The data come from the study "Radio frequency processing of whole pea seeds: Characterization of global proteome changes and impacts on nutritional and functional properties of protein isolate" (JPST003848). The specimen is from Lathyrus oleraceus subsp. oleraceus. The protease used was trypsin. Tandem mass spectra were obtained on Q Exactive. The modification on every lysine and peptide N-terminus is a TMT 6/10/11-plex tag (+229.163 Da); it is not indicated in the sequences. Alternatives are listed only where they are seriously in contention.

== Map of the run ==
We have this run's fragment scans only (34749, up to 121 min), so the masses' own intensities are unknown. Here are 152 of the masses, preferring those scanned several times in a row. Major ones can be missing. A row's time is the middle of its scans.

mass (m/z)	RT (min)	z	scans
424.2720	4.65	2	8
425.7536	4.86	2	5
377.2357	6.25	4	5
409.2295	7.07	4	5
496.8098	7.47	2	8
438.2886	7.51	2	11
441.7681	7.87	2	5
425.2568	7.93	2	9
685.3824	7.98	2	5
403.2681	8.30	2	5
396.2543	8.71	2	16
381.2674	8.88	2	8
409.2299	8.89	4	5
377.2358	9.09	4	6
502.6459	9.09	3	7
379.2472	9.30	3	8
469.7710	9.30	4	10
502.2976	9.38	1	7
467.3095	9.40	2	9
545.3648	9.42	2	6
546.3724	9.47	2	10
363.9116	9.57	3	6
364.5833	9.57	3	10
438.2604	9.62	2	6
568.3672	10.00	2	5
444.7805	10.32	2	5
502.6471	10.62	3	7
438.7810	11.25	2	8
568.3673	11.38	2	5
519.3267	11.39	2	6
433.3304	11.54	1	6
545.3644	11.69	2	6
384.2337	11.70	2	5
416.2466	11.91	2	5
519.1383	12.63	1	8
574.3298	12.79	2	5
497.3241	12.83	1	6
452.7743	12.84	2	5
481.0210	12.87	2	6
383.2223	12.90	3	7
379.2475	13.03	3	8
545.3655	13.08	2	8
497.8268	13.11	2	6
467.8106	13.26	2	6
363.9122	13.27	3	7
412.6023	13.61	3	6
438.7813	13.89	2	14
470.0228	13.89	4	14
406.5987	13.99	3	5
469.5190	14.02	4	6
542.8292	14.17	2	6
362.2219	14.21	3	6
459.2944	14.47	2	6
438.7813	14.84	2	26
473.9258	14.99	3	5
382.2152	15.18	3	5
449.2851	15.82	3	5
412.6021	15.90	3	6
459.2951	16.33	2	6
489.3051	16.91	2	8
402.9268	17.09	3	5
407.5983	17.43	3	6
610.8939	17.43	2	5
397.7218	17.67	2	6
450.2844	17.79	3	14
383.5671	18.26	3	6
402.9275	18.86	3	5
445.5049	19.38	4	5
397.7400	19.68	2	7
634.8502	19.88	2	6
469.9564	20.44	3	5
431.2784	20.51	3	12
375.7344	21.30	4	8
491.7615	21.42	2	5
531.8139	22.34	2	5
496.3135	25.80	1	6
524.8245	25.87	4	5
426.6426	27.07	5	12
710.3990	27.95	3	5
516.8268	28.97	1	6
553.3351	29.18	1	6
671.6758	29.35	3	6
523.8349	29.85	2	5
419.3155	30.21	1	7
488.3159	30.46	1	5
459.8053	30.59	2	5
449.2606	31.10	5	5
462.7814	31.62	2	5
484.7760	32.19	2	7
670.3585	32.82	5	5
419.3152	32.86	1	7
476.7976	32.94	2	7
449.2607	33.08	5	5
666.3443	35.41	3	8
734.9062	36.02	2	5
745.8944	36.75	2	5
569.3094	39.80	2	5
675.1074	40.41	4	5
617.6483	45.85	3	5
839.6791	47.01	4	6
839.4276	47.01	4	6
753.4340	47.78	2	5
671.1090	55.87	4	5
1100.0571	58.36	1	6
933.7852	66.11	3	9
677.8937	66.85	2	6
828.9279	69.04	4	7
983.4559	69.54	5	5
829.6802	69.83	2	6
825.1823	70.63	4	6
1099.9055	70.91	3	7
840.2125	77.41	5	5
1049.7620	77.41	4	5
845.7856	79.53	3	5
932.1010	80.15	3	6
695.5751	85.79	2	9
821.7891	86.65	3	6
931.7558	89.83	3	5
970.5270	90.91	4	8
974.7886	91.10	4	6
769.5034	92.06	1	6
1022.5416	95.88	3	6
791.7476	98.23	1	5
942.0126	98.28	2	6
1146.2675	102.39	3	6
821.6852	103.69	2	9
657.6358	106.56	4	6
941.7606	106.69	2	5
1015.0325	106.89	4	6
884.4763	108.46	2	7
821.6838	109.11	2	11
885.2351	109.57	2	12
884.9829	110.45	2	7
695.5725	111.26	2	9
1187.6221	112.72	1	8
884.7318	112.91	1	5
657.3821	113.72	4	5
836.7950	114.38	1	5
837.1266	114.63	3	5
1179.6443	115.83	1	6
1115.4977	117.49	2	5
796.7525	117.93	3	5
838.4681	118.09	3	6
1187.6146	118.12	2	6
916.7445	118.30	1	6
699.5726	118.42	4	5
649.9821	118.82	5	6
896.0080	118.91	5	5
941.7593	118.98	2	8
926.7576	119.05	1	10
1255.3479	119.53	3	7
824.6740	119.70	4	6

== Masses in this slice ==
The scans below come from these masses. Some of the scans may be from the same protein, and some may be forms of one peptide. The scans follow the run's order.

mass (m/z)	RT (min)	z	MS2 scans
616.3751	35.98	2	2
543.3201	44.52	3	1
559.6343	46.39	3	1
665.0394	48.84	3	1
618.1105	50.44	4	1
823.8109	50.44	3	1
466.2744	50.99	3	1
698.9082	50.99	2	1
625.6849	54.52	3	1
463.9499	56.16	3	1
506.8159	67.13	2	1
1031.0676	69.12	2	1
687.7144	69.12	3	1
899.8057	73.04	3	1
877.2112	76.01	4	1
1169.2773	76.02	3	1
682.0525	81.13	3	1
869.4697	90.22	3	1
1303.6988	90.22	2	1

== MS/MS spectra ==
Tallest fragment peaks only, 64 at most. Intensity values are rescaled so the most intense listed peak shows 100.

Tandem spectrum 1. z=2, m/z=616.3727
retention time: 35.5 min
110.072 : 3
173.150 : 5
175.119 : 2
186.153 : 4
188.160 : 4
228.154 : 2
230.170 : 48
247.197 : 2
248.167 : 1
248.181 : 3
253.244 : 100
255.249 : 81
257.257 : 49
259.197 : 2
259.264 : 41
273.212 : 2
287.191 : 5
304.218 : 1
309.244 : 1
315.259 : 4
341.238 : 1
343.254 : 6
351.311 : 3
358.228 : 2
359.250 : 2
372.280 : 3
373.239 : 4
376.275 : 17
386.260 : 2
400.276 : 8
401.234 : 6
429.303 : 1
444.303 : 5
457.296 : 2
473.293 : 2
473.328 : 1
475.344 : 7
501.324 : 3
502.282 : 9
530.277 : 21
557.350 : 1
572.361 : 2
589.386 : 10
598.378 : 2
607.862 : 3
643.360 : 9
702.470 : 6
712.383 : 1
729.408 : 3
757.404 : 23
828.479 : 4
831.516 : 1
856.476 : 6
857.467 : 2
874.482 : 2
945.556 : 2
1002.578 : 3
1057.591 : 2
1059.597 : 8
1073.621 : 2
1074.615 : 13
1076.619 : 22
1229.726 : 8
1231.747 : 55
Fragment ions: y1 +K = 376.275; y2 +V = 475.344; y3 +N = 589.386; y4 +L = 702.470; y5 +E = 831.516; y6 +N = 945.556; b1 +G = 287.191; b2 +N = 401.234; b3 +E = 530.277; b4 +L = 643.360; b5 +N = 757.404; b6 +V = 856.476; y1-NH3 = 359.250; y3-NH3 = 572.361; a1 = 259.197; a2 = 373.239; a3 = 502.282; a5 = 729.408; a6 = 828.479; precursor-NH3²⁺ = 607.862; precursor = 1231.747; whole tag = 230.170
Best candidate: GNELNVK
Match confidence: firm, 99%

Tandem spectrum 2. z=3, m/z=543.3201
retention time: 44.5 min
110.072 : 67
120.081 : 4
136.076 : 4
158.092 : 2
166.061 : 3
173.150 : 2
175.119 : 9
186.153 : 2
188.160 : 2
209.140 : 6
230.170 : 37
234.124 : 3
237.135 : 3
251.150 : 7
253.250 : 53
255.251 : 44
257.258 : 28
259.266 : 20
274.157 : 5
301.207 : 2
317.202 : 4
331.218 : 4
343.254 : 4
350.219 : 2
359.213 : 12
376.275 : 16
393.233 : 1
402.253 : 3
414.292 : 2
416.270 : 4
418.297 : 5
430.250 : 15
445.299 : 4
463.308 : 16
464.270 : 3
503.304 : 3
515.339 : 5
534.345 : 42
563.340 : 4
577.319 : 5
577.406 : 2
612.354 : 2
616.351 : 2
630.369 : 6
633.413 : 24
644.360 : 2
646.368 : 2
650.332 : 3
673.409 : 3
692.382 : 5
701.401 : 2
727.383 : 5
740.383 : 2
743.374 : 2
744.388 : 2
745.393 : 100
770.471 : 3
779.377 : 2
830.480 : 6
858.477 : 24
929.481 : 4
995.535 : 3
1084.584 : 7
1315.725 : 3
Fragment ions: y1 +K = 376.275; y2 +S = 463.308; y3 +A = 534.345; y4 +V = 633.413; y5 +H = 770.471; b1 +E = 359.213; b2 +A = 430.250; b4 +LS = 630.369; b5 +D = 745.393; b6 +L = 858.477; b7 +H = 995.535; y2-H2O = 445.299; b4-H2O = 612.354; b5-H2O = 727.383; a1 = 331.218; a2 = 402.253; a3 = 515.339; a6 = 830.480; internal-HV-CO = 209.140; internal-HV = 237.135; internal-LH = 251.150; internal-LHV = 350.219; immonium H = 110.072; whole tag = 230.170
Best candidate: EALSDLHVASK
Match confidence: firm, 99%

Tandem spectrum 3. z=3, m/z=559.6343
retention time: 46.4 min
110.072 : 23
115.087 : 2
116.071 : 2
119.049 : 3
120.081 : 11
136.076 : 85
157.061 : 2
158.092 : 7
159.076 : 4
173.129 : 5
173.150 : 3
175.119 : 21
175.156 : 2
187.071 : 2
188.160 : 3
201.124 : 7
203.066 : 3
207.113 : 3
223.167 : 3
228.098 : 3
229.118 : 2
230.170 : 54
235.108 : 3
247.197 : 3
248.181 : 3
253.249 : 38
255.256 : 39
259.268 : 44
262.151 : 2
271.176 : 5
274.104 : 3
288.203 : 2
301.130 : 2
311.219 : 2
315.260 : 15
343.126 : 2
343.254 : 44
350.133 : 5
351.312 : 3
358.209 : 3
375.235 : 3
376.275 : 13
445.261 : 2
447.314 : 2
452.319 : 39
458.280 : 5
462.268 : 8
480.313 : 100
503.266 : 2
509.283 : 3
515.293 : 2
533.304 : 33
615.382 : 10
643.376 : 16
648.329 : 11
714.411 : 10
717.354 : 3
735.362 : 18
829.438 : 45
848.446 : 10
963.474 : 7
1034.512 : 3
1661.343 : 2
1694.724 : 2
Fragment ions: y1 +R = 175.119; y2 +L = 288.203; y3 +S = 375.235; y4 +S = 462.268; y5 +A = 533.304; y6 +D = 648.329; y7 +S = 735.362; y8 +L = 848.446; y9 +D = 963.474; y10 +A = 1034.512; b1 +L = 343.254; b2 +H = 480.313; b3 +Y = 643.376; b4 +A = 714.411; b5 +D = 829.438; y1-NH3 = 158.092; y2-NH3 = 271.176; y3-NH3 = 358.209; y5-H2O = 515.293; y7-H2O = 717.354; a1 = 315.260; a2 = 452.319; a3 = 615.382; internal-AS = 159.076; internal-LS-CO = 173.129; internal-AD = 187.071; internal-LS = 201.124; internal-SD = 203.066; internal-YA-CO = 207.113; internal-DL = 229.118; internal-YA = 235.108; internal-SDA = 274.104; internal-HY = 301.130; internal-YAD = 350.133; immonium H = 110.072; immonium Y = 136.076; whole tag = 230.170
Best candidate: LHYADLSDASSLR
Match confidence: firm, 99%

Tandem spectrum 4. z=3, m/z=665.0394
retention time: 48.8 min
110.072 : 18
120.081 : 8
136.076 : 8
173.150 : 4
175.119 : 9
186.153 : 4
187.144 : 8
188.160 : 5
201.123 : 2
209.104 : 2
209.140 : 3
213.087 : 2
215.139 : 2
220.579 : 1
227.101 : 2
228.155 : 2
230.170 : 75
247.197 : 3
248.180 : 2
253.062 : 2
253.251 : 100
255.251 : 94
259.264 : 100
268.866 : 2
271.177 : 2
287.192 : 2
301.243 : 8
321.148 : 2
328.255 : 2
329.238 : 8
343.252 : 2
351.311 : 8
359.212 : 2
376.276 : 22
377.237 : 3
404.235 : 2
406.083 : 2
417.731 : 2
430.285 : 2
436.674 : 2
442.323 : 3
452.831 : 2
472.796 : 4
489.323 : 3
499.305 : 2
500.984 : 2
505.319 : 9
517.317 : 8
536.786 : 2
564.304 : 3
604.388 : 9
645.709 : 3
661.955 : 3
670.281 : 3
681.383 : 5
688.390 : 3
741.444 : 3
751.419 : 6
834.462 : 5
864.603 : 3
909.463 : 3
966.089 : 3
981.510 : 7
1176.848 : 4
Fragment ions: y1 +K = 376.276; y2 +E = 505.319; y3 +V = 604.388; y4 +H = 741.444; b1 +V = 329.238; b2 +T = 430.285; b3 +S = 517.317; b5 +YA = 751.419; b7 +TE = 981.510; b3-H2O = 499.305; b6-H2O = 834.462; a1 = 301.243; a3 = 489.323; immonium H = 110.072; immonium Y = 136.076; whole tag = 230.170
Best candidate: VTSYATEVTAHVEK
Match confidence: firm, 99%

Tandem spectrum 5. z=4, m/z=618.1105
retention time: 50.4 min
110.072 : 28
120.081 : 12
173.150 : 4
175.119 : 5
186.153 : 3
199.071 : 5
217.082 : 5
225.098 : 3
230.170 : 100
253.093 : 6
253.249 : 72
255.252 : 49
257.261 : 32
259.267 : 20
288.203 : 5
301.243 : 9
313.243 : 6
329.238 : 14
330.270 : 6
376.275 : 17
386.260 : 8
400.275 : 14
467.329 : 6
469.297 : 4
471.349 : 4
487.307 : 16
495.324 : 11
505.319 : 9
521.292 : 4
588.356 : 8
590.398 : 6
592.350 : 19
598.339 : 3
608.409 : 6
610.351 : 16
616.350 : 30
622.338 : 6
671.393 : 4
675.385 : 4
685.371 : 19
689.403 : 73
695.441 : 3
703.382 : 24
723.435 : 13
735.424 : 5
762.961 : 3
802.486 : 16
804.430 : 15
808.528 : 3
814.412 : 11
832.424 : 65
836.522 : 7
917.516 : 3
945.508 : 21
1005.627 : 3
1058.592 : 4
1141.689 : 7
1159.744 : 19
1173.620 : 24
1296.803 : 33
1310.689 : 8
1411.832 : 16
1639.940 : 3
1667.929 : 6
Fragment ions: y1 +K = 376.275; y2 +E = 505.319; y3 +S = 592.350; y4 +P = 689.403; y5 +L = 802.486; y6 +K = 1159.744; y7 +H = 1296.803; y8 +D = 1411.832; y9²⁺ +L = 762.961; b1 +V = 329.238; b2 +A = 400.275; b3 +S = 487.307; b4 +E = 616.350; b5 +S = 703.382; b6 +E = 832.424; b7 +L = 945.508; b8 +L = 1058.592; b9 +D = 1173.620; b10 +H = 1310.689; b11 +K = 1667.929; y4-H2O = 671.393; b3-H2O = 469.297; b4-H2O = 598.339; b5-H2O = 685.371; b6-H2O = 814.412; a1 = 301.243; a4 = 588.356; a5 = 675.385; a6 = 804.430; a7 = 917.516; a11 = 1639.940; internal-SE-H2O = 199.071; internal-SE = 217.082; internal-DH-CO = 225.098; internal-DH = 253.093; internal-HK-CO = 467.329; internal-KL = 471.349; internal-HK = 495.324; internal-HKL = 608.409; internal-DHK = 610.351; internal-LDHK = 723.435; immonium H = 110.072; whole tag = 230.170
Best candidate: VASESELLDHKLPSEK
Match confidence: firm, 99%

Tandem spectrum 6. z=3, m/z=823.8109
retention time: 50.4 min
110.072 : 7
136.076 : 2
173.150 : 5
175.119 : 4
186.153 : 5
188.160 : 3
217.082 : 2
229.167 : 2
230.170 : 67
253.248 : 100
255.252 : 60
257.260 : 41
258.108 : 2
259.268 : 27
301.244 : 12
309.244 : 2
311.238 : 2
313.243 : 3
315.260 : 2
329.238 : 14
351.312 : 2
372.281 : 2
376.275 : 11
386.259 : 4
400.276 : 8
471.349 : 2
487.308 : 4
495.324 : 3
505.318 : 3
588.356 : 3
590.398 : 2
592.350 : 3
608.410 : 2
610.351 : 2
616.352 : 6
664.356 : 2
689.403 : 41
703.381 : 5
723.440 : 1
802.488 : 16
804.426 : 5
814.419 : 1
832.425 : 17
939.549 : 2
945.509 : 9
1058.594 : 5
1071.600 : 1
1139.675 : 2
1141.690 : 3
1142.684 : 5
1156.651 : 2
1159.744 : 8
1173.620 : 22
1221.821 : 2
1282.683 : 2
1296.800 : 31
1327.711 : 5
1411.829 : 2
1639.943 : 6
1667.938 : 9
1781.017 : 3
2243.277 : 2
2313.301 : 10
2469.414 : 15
The same neutral mass as scan 5, at another charge and at about the same time. Shared peaks include scan 5's y1, y2, y3, y4, y5, y6, y7 and y8.
Fragment ions: y1 +K = 376.275; y2 +E = 505.318; y3 +S = 592.350; y4 +P = 689.403; y5 +L = 802.488; y6 +K = 1159.744; y7 +H = 1296.800; y8 +D = 1411.829; b1 +V = 329.238; b2 +A = 400.276; b3 +S = 487.308; b4 +E = 616.352; b5 +S = 703.381; b6 +E = 832.425; b7 +L = 945.509; b8 +L = 1058.594; b9 +D = 1173.620; b11 +HK = 1667.938; b12 +L = 1781.017; b13²⁺ +P = 939.549; b6-H2O = 814.419; a1 = 301.244; a2 = 372.281; a4 = 588.356; a6 = 804.426; a11 = 1639.943; precursor = 2469.414; internal-HKL = 608.410; internal-DHK = 610.351; internal-LDHK = 723.440; immonium H = 110.072; whole tag = 230.170
Best candidate: VASESELLDHKLPSEK
Match confidence: firm, 99%

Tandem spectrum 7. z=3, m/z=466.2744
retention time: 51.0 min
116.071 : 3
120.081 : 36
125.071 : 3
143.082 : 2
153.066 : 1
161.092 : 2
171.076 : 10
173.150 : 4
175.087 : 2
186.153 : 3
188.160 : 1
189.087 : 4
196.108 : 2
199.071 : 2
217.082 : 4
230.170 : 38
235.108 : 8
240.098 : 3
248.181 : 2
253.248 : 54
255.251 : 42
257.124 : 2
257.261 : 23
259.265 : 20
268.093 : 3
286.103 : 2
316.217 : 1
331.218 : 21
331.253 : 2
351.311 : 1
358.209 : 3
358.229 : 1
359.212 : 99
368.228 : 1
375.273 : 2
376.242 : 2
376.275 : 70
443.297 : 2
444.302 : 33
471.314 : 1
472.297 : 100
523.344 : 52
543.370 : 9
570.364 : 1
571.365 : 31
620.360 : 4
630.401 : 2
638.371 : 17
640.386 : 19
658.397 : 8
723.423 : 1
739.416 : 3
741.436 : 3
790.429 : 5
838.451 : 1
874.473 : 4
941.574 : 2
Fragment ions: y1 +K = 376.275; y2 +F = 523.344; y3 +D = 638.371; y4 +T = 739.416; b1 +E = 359.212; b2 +I = 472.297; b3 +V = 571.365; b4 +S = 658.397; b6 +TD = 874.473; y3-H2O = 620.360; b4-H2O = 640.386; b5-H2O = 741.436; a1 = 331.218; a2 = 444.302; a3 = 543.370; a4 = 630.401; internal-ST-CO = 161.092; internal-ST-H2O = 171.076; internal-ST = 189.087; internal-TD-H2O = 199.071; internal-TD = 217.082; immonium F = 120.081; whole tag = 230.170
Best candidate: EIVSTDFK
Match confidence: firm, 99%

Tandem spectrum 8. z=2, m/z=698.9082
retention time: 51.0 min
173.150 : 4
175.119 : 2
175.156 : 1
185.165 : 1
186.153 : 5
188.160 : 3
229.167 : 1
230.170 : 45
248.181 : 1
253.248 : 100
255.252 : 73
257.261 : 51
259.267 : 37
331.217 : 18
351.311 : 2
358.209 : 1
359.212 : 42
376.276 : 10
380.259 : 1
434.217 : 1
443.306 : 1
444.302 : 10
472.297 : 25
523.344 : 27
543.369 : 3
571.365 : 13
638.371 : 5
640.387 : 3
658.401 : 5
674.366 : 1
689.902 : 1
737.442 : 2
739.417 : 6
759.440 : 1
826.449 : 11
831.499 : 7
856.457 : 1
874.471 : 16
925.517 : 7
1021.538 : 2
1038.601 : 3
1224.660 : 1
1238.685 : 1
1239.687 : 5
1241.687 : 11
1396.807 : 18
Same neutral mass as scan 7, in a different charge state and at about the same time. Shared peaks include scan 7's b2, b3, b4, b6, y1, y2, y3 and y4.
Fragment ions: y1 +K = 376.276; y2 +F = 523.344; y3 +D = 638.371; y4 +T = 739.417; y5 +S = 826.449; y6 +V = 925.517; y7 +I = 1038.601; b1 +E = 359.212; b2 +I = 472.297; b3 +V = 571.365; b4 +S = 658.401; b5 +T = 759.440; b6 +D = 874.471; b7 +F = 1021.538; b4-H2O = 640.387; b6-H2O = 856.457; a1 = 331.217; a2 = 444.302; a3 = 543.369; precursor-H2O²⁺ = 689.902; precursor = 1396.807; whole tag = 230.170
Best candidate: EIVSTDFK
Match confidence: firm, 99%

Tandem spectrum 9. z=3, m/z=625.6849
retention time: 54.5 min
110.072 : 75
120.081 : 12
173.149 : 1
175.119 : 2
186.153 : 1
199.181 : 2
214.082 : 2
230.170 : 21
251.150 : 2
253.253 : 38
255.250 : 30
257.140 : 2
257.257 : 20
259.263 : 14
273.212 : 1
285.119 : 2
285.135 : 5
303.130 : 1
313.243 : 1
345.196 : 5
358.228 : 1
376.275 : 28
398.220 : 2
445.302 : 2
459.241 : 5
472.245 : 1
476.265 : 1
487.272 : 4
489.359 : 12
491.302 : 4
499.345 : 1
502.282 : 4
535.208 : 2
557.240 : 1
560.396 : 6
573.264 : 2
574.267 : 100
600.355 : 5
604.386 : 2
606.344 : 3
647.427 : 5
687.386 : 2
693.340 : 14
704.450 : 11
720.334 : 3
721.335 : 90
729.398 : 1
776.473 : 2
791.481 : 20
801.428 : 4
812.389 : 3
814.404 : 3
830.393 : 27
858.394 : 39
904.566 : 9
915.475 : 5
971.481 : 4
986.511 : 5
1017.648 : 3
Fragment ions: y1 +K = 376.275; y2 +I = 489.359; y3 +A = 560.396; y4 +S = 647.427; y5 +G = 704.450; y6 +S = 791.481; y7 +L = 904.566; y8 +L = 1017.648; b1 +D = 345.196; b2 +N = 459.241; b3 +D = 574.267; b4 +F = 721.335; b5 +H = 858.394; b6 +L = 971.481; b3-NH3 = 557.240; a4 = 693.340; internal-HL = 251.150; internal-FH-CO = 257.140; internal-FH = 285.135; internal-SGSA = 303.130; internal-FHL = 398.220; immonium H = 110.072; immonium F = 120.081; whole tag = 230.170
Best candidate: DNDFHLLSGSAIK
Match confidence: firm, 99%

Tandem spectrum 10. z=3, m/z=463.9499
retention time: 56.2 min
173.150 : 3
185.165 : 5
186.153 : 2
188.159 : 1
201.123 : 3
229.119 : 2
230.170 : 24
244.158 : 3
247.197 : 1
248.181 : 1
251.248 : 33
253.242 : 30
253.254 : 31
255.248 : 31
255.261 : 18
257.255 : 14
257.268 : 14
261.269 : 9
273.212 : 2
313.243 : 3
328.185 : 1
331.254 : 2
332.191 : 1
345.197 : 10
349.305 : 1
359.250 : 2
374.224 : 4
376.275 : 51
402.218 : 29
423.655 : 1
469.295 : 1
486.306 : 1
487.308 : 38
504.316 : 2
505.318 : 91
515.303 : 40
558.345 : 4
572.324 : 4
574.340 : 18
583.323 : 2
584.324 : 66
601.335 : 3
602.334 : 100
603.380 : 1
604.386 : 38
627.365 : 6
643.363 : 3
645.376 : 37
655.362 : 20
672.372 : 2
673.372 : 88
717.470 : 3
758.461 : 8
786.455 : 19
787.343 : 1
Fragment ions: y1 +K = 376.275; y2 +E = 505.318; y3 +V = 604.386; y4 +L = 717.470; b1 +D = 345.197; b2 +G = 402.218; b3 +L = 515.303; b4 +S = 602.334; b5 +A = 673.372; b6 +L = 786.455; y1-NH3 = 359.250; y2-H2O²⁺ = 244.158; y7-NH3²⁺ = 486.306; b4-H2O = 584.324; b5-H2O = 655.362; a2 = 374.224; a3 = 487.308; a4 = 574.340; a5 = 645.376; a6 = 758.461; internal-LS = 201.123; internal-VE = 229.119; whole tag = 230.170
Best candidate: DGLSALVEK
Match confidence: firm, 99%

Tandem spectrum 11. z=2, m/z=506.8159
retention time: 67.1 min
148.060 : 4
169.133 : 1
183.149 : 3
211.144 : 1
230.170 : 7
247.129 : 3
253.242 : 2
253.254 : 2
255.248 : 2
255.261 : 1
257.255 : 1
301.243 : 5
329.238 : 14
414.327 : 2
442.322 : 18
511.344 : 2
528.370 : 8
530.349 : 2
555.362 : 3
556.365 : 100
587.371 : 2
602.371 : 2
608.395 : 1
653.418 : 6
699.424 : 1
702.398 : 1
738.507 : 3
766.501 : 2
Fragment ions: y1 +E = 148.060; y2 +V = 247.129; b1 +V = 329.238; b2 +L = 442.322; b3 +N = 556.365; b4 +P = 653.418; b5 +L = 766.501; a1 = 301.243; a2 = 414.327; a3 = 528.370; a5 = 738.507; internal-PL-CO = 183.149; internal-PL = 211.144; whole tag = 230.170
Best candidate: VLNPLVE
Match confidence: firm, 99%

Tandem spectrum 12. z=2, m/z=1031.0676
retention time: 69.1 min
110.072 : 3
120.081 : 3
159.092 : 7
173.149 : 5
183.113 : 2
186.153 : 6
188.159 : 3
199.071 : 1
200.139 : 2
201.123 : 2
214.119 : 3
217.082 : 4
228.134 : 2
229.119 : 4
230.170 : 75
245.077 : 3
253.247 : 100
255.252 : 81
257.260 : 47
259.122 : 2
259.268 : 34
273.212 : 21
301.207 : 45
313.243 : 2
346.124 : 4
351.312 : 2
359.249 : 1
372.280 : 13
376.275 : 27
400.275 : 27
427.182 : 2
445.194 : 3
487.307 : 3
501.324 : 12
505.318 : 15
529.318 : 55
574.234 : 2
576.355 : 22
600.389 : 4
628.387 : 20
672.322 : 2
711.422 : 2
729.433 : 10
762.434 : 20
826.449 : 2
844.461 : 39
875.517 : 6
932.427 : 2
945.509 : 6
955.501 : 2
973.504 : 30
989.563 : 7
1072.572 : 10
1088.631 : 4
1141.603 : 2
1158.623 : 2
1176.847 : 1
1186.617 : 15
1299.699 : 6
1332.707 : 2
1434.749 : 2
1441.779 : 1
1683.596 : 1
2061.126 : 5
Fragment ions: y1 +K = 376.275; y2 +E = 505.318; y3 +A = 576.355; y4 +W = 762.434; y5 +L = 875.517; y6 +N = 989.563; y7 +V = 1088.631; y9 +DE = 1332.707; b1 +A = 301.207; b2 +V = 400.275; b3 +E = 529.318; b4 +V = 628.387; b5 +T = 729.433; b6 +D = 844.461; b7 +E = 973.504; b8 +V = 1072.572; b9 +N = 1186.617; b10 +L = 1299.699; y1-NH3 = 359.249; y2-H2O = 487.307; b5-H2O = 711.422; b6-H2O = 826.449; b7-H2O = 955.501; a1 = 273.212; a2 = 372.280; a3 = 501.324; a4 = 600.389; a7 = 945.509; a9 = 1158.623; precursor = 2061.126; internal-VT-H2O = 183.113; internal-TD-H2O = 199.071; internal-NL-CO = 200.139; internal-VT = 201.123; internal-VN = 214.119; internal-TD = 217.082; internal-NL = 228.134; internal-VE = 229.119; internal-DE = 245.077; internal-TDE = 346.124; internal-EVTD = 445.194; immonium W = 159.092; whole tag = 230.170
Best candidate: AVEVTDEVNLWAEK
Match confidence: firm, 99%

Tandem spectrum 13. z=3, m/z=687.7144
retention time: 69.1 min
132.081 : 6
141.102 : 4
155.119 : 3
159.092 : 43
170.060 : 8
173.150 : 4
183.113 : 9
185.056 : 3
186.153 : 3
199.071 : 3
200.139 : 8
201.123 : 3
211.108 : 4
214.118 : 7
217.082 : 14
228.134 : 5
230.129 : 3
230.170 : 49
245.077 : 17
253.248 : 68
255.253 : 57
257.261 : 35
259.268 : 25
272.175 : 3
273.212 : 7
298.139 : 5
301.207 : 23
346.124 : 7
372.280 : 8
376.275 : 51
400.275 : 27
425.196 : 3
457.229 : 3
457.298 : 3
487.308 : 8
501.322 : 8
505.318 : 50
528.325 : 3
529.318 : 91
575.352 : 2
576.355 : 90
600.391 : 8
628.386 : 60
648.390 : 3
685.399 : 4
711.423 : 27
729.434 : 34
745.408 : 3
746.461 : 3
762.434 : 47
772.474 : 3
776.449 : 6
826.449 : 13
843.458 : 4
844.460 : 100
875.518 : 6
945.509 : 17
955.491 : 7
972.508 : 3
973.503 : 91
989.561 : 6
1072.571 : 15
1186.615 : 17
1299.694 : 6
Same neutral mass as scan 12, at another charge and at about the same time. The peaks in common include that scan's b9, b10, y1, y2, y3, y4, y5 and y6.
Fragment ions: y1 +K = 376.275; y2 +E = 505.318; y3 +A = 576.355; y4 +W = 762.434; y5 +L = 875.518; y6 +N = 989.561; b1 +A = 301.207; b2 +V = 400.275; b3 +E = 529.318; b4 +V = 628.386; b5 +T = 729.434; b6 +D = 844.460; b7 +E = 973.503; b8 +V = 1072.571; b9 +N = 1186.615; b10 +L = 1299.694; y2-H2O = 487.308; y4-NH3 = 745.408; b5-H2O = 711.423; b6-H2O = 826.449; b7-H2O = 955.491; a1 = 273.212; a2 = 372.280; a3 = 501.322; a4 = 600.391; a7 = 945.509; internal-VT-H2O = 183.113; internal-TD-H2O = 199.071; internal-NL-CO = 200.139; internal-VT = 201.123; internal-VN = 214.118; internal-TD = 217.082; internal-NL = 228.134; internal-DE = 245.077; internal-TDE = 346.124; immonium W = 159.092; whole tag = 230.170
Best candidate: AVEVTDEVNLWAEK
Match confidence: firm, 99%

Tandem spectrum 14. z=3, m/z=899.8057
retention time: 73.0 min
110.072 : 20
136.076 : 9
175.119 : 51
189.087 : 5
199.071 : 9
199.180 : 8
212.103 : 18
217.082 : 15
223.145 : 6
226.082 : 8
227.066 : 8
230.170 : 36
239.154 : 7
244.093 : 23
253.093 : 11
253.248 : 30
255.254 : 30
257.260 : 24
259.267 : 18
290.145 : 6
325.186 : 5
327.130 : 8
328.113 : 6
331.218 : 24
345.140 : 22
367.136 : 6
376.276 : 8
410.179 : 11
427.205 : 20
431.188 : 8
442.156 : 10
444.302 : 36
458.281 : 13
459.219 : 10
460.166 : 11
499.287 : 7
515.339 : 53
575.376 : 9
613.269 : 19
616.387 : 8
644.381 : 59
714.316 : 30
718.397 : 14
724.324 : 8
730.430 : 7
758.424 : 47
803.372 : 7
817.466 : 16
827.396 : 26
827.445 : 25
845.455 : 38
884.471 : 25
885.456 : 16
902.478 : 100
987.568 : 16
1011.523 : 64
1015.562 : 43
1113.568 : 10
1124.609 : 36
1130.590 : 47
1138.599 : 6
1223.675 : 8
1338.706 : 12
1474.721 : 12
Fragment ions: y1 +R = 175.119; y2 +D = 290.145; y3 +H = 427.205; y5 +GE = 613.269; y6 +T = 714.316; y7 +L = 827.396; y9 +IA = 1011.523; y10 +I = 1124.609; y11 +V = 1223.675; y12 +D = 1338.706; b1 +T = 331.218; b2 +L = 444.302; b3 +A = 515.339; b4 +E = 644.381; b5 +N = 758.424; b6 +S = 845.455; b7 +G = 902.478; b8 +L = 1015.562; b9 +D = 1130.590; b12 +TQD = 1474.721; y3-NH3 = 410.179; b6-H2O = 827.445; b7-H2O = 884.471; b7-NH3 = 885.456; b9-NH3 = 1113.568; a4 = 616.387; a5 = 730.430; a6 = 817.466; a8 = 987.568; internal-DT-CO = 189.087; internal-DT-H2O = 199.071; internal-DT = 217.082; internal-EN-H2O = 226.082; internal-EN = 244.093; internal-HD = 253.093; internal-DTQ-H2O = 327.130; internal-DTQ = 345.140; internal-DTQD = 460.166; immonium H = 110.072; whole tag = 230.170
Best candidate: TLAENSGLDTQDVIIALTGEHDR
Match confidence: firm, 99%

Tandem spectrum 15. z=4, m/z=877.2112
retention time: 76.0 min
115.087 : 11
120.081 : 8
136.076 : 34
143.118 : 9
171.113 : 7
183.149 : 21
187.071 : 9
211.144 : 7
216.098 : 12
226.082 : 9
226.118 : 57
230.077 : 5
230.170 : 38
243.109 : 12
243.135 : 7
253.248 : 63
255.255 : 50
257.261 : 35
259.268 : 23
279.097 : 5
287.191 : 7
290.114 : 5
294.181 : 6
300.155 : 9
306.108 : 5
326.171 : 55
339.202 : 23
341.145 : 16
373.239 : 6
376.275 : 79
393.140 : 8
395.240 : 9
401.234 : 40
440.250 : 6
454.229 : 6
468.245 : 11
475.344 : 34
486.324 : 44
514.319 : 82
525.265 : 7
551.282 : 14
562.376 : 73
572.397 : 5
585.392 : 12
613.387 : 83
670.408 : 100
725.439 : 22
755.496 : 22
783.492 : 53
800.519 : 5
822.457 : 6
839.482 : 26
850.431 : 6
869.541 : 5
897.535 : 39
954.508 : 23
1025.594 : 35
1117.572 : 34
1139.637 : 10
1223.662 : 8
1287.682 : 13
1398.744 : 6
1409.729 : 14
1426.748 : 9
Fragment ions: y1 +K = 376.275; y2 +V = 475.344; y3 +S = 562.376; y4 +Y = 725.439; y5 +N = 839.482; y6 +D = 954.508; y7 +Y = 1117.572; y9 +GI = 1287.682; b1 +G = 287.191; b2 +N = 401.234; b3 +I = 514.319; b4 +V = 613.387; b5 +G = 670.408; b6 +L = 783.492; b7 +N = 897.535; b8 +Q = 1025.594; b9 +N = 1139.637; b12 +TGE = 1426.748; y5-NH3 = 822.457; b10-NH3 = 1223.662; b12-NH3 = 1409.729; a2 = 373.239; a3 = 486.324; a4 = 585.392; a6 = 755.496; a7 = 869.541; a12 = 1398.744; internal-GL-CO = 143.118; internal-GL = 171.113; internal-PI-CO = 183.149; internal-GE = 187.071; internal-PI = 211.144; internal-NT = 216.098; internal-PQ = 226.118; internal-DN = 230.077; internal-NQ = 243.109; internal-IE = 243.135; internal-YD = 279.097; internal-IEG = 300.155; internal-PID = 326.171; internal-PQI = 339.202; internal-DPQ = 341.145; internal-YDN = 393.140; internal-IDPQ = 454.229; internal-PQIE = 468.245; internal-PQIEG = 525.265; internal-PIDPQ = 551.282; immonium Y = 136.076; whole tag = 230.170
Best candidate: GNIVGLNQNTGEPIDPQIEGIYDNYSVK
Match confidence: firm, 99%

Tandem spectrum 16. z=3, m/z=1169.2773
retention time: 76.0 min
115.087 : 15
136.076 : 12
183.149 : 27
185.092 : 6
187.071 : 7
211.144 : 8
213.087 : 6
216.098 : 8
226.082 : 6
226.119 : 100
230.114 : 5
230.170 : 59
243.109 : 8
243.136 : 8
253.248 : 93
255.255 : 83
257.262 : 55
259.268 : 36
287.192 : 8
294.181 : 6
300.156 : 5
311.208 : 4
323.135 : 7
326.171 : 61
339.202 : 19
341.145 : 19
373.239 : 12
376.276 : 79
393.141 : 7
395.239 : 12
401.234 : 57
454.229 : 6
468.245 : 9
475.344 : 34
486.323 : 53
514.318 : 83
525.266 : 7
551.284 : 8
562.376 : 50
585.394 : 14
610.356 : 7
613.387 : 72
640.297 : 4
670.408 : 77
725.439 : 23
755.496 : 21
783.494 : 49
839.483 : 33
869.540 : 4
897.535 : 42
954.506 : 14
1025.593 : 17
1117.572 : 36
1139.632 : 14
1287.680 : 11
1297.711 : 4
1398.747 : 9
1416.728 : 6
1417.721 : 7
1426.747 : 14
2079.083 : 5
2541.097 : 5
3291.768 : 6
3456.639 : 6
The same neutral mass as scan 15, in a different charge state and at about the same time. Shared peaks include that scan's y1, y2, y3, y4, y5, y6, y7 and y9.
Fragment ions: y1 +K = 376.276; y2 +V = 475.344; y3 +S = 562.376; y4 +Y = 725.439; y5 +N = 839.483; y6 +D = 954.506; y7 +Y = 1117.572; y9 +GI = 1287.680; y10 +E = 1416.728; b1 +G = 287.192; b2 +N = 401.234; b3 +I = 514.318; b4 +V = 613.387; b5 +G = 670.408; b6 +L = 783.494; b7 +N = 897.535; b8 +Q = 1025.593; b9 +N = 1139.632; b11 +TG = 1297.711; b12 +E = 1426.747; a2 = 373.239; a3 = 486.323; a4 = 585.394; a6 = 755.496; a7 = 869.540; a12 = 1398.747; internal-PI-CO = 183.149; internal-DP-CO = 185.092; internal-GE = 187.071; internal-PI = 211.144; internal-DP = 213.087; internal-NT = 216.098; internal-PQ = 226.119; internal-NQ = 243.109; internal-IE = 243.136; internal-IEG = 300.156; internal-PID = 326.171; internal-PQI = 339.202; internal-DPQ = 341.145; internal-YDN = 393.141; internal-IDPQ = 454.229; internal-PQIE = 468.245; internal-PQIEG = 525.266; internal-PIDPQ = 551.284; immonium Y = 136.076; whole tag = 230.170; y10+i = 1417.721
Best candidate: GNIVGLNQNTGEPIDPQIEGIYDNYSVK
Match confidence: firm, 99%

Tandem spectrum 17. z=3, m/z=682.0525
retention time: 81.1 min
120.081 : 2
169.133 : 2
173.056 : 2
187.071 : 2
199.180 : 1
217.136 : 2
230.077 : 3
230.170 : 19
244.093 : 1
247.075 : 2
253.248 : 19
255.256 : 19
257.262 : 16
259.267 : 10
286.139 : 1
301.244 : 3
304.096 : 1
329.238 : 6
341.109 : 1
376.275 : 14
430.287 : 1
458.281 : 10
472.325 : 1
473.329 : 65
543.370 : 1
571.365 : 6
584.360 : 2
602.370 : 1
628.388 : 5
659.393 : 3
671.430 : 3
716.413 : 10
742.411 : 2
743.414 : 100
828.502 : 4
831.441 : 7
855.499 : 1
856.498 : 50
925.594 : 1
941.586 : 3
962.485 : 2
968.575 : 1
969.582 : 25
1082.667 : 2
Fragment ions: y1 +K = 376.275; y2 +P = 473.329; y3 +E = 602.370; y4 +G = 659.393; y5 +G = 716.413; y6 +D = 831.441; y7 +M = 962.485; b1 +V = 329.238; b2 +E = 458.281; b3 +L = 571.365; b4 +G = 628.388; b5 +D = 743.414; b6 +I = 856.498; b7 +L = 969.582; b8 +L = 1082.667; y3-H2O = 584.360; a1 = 301.244; a2 = 430.287; a3 = 543.370; a6 = 828.502; a7 = 941.586; internal-GD = 173.056; internal-GE = 187.071; internal-DGG = 230.077; internal-GGE = 244.093; internal-MD = 247.075; internal-LGD = 286.139; internal-MDG = 304.096; whole tag = 230.170
Best candidate: VELGDILLMDGGEPK
Match confidence: firm, 99%

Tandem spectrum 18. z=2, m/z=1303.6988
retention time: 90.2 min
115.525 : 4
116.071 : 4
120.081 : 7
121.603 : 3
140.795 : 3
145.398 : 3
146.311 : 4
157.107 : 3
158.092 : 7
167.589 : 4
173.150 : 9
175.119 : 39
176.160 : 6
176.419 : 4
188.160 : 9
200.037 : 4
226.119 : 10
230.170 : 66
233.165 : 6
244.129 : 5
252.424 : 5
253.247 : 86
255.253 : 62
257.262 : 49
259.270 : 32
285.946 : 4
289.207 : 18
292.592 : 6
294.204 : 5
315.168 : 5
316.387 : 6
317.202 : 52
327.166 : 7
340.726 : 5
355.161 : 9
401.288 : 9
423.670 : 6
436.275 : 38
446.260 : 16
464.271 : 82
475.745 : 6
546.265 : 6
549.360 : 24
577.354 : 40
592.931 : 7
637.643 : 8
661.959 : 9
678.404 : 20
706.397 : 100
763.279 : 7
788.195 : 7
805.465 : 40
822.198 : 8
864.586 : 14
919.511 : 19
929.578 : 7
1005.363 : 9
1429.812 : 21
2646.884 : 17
Fragment ions: y1 +R = 175.119; y3 +LL = 401.288; y9 = 929.578; y15 = 1429.812; b1 +S = 317.202; b2 +F = 464.271; b3 +I = 577.354; b4 +E = 706.397; b5 +V = 805.465; b6 +N = 919.511; y1-H2O = 157.107; y1-NH3 = 158.092; b2-H2O = 446.260; a1 = 289.207; a2 = 436.275; a3 = 549.360; a4 = 678.404; internal-AAT-H2O = 226.119; internal-AAT = 244.129; internal-AAAT = 315.168; immonium F = 120.081; whole tag = 230.170
Best candidate: SFIEVNEEGTEAAAATAATILLR
Match confidence: good, 90%

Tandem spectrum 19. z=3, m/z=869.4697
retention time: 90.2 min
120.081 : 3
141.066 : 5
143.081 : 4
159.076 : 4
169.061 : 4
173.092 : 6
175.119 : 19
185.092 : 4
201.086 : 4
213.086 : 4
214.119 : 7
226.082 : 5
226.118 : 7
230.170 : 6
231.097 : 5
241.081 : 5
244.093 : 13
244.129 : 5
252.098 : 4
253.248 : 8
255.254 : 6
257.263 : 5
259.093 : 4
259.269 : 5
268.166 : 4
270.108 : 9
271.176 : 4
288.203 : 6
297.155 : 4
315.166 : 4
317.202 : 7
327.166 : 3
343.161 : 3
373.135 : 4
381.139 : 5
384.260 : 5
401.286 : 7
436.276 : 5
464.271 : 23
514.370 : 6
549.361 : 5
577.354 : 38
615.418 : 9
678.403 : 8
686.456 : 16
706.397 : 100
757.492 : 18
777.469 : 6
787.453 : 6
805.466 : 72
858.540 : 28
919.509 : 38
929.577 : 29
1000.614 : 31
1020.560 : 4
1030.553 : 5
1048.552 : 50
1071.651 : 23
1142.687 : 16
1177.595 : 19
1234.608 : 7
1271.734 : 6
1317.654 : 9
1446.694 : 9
Same neutral mass as scan 18, at another charge and at about the same time. Recurring here: scan 18's b2, b3, b4, b5, b6, y1, y3 and y9.
Fragment ions: y1 +R = 175.119; y2 +L = 288.203; y3 +L = 401.286; y4 +I = 514.370; y5 +T = 615.418; y6 +A = 686.456; y7 +A = 757.492; y8 +T = 858.540; y9 +A = 929.577; y10 +A = 1000.614; y11 +A = 1071.651; y12 +A = 1142.687; y13 +E = 1271.734; b1 +S = 317.202; b2 +F = 464.271; b3 +I = 577.354; b4 +E = 706.397; b5 +V = 805.466; b6 +N = 919.509; b7 +E = 1048.552; b8 +E = 1177.595; b9 +G = 1234.608; y2-NH3 = 271.176; y3-NH3 = 384.260; b5-H2O = 787.453; b10-H2O = 1317.654; b11-H2O = 1446.694; a2 = 436.276; a3 = 549.361; a4 = 678.403; a5 = 777.469; a7 = 1020.560; internal-GT-H2O = 141.066; internal-AA = 143.081; internal-GT = 159.076; internal-AT = 173.092; internal-EA = 201.086; internal-TE-H2O = 213.086; internal-VN = 214.119; internal-NE-H2O = 226.082; internal-AAT-H2O = 226.118; internal-TE = 231.097; internal-EE-H2O = 241.081; internal-NE = 244.093; internal-AAT = 244.129; internal-EE = 259.093; internal-AAAT = 315.166; internal-EVN = 343.161; internal-NEE = 373.135; immonium F = 120.081; whole tag = 230.170
Best candidate: SFIEVNEEGTEAAAATAATILLR
Match confidence: firm, 99%

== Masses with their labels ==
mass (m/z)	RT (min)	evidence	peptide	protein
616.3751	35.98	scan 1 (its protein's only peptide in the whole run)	GNELNVK	14-3-3 protein 9 (A0A9D4X3V0) (rests on one peptide)
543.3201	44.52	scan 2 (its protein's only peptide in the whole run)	EALSDLHVASK	TPR repeat-containing thioredoxin TDX (A0A9D4VF46) (rests on one peptide)
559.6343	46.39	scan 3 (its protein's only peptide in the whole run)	LHYADLSDASSLR	GDP-mannose 4,6-dehydratase (A0A9D4YLQ8) (rests on one peptide)
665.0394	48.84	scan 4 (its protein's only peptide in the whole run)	VTSYATEVTAHVEK	Uncharacterized protein (A0A9D4XT07) (rests on one peptide)
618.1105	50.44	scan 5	VASESELLDHKLPSEK	Serpin domain-containing protein (A0A9D4WMC9)
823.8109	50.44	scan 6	VASESELLDHKLPSEK	Serpin domain-containing protein (A0A9D4WMC9)
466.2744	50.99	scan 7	EIVSTDFK	Serpin domain-containing protein (A0A9D4WMC9)
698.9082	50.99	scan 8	EIVSTDFK	Serpin domain-containing protein (A0A9D4WMC9)
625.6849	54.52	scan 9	DNDFHLLSGSAIK	Serpin domain-containing protein (A0A9D4WMC9)
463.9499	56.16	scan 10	DGLSALVEK	Serpin domain-containing protein (A0A9D4WMC9)
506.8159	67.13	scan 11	VLNPLVE	Serpin domain-containing protein (A0A9D4WMC9)
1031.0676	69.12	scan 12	AVEVTDEVNLWAEK	Serpin domain-containing protein (A0A9D4WMC9)
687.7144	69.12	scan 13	AVEVTDEVNLWAEK	Serpin domain-containing protein (A0A9D4WMC9)
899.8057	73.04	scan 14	TLAENSGLDTQDVIIALTGEHDR	T-complex protein 1 subunit zeta 2 (A0A9D4Y537)
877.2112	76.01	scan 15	GNIVGLNQNTGEPIDPQIEGIYDNYSVK	T-complex protein 1 subunit zeta 2 (A0A9D4Y537)
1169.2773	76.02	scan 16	GNIVGLNQNTGEPIDPQIEGIYDNYSVK	T-complex protein 1 subunit zeta 2 (A0A9D4Y537)
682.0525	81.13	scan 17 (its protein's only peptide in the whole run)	VELGDILLMDGGEPK	glutamate N-acetyltransferase (A0A9D4W3I3) (rests on one peptide)
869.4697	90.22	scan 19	SFIEVNEEGTEAAAATAATILLR	Serpin domain-containing protein (A0A9D4WMC9)
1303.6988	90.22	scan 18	SFIEVNEEGTEAAAATAATILLR	Serpin domain-containing protein (A0A9D4WMC9)

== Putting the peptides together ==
- Scans 5, 6, 7, 8, 9, 10, 11, 12, 13, 18 and 19: 7 peptides of Serpin domain-containing protein (KIW84_051541, A0A9D4WMC9). These scans cover residues 113-120, 132-145, 189-201, 246-270, 328-350 and 384-390 of its 390 residues.
- Scans 14, 15 and 16: 2 peptides of T-complex protein 1 subunit zeta 2 (KIW84_036264, A0A9D4Y537). These scans cover residues 454-504 of its 535 residues.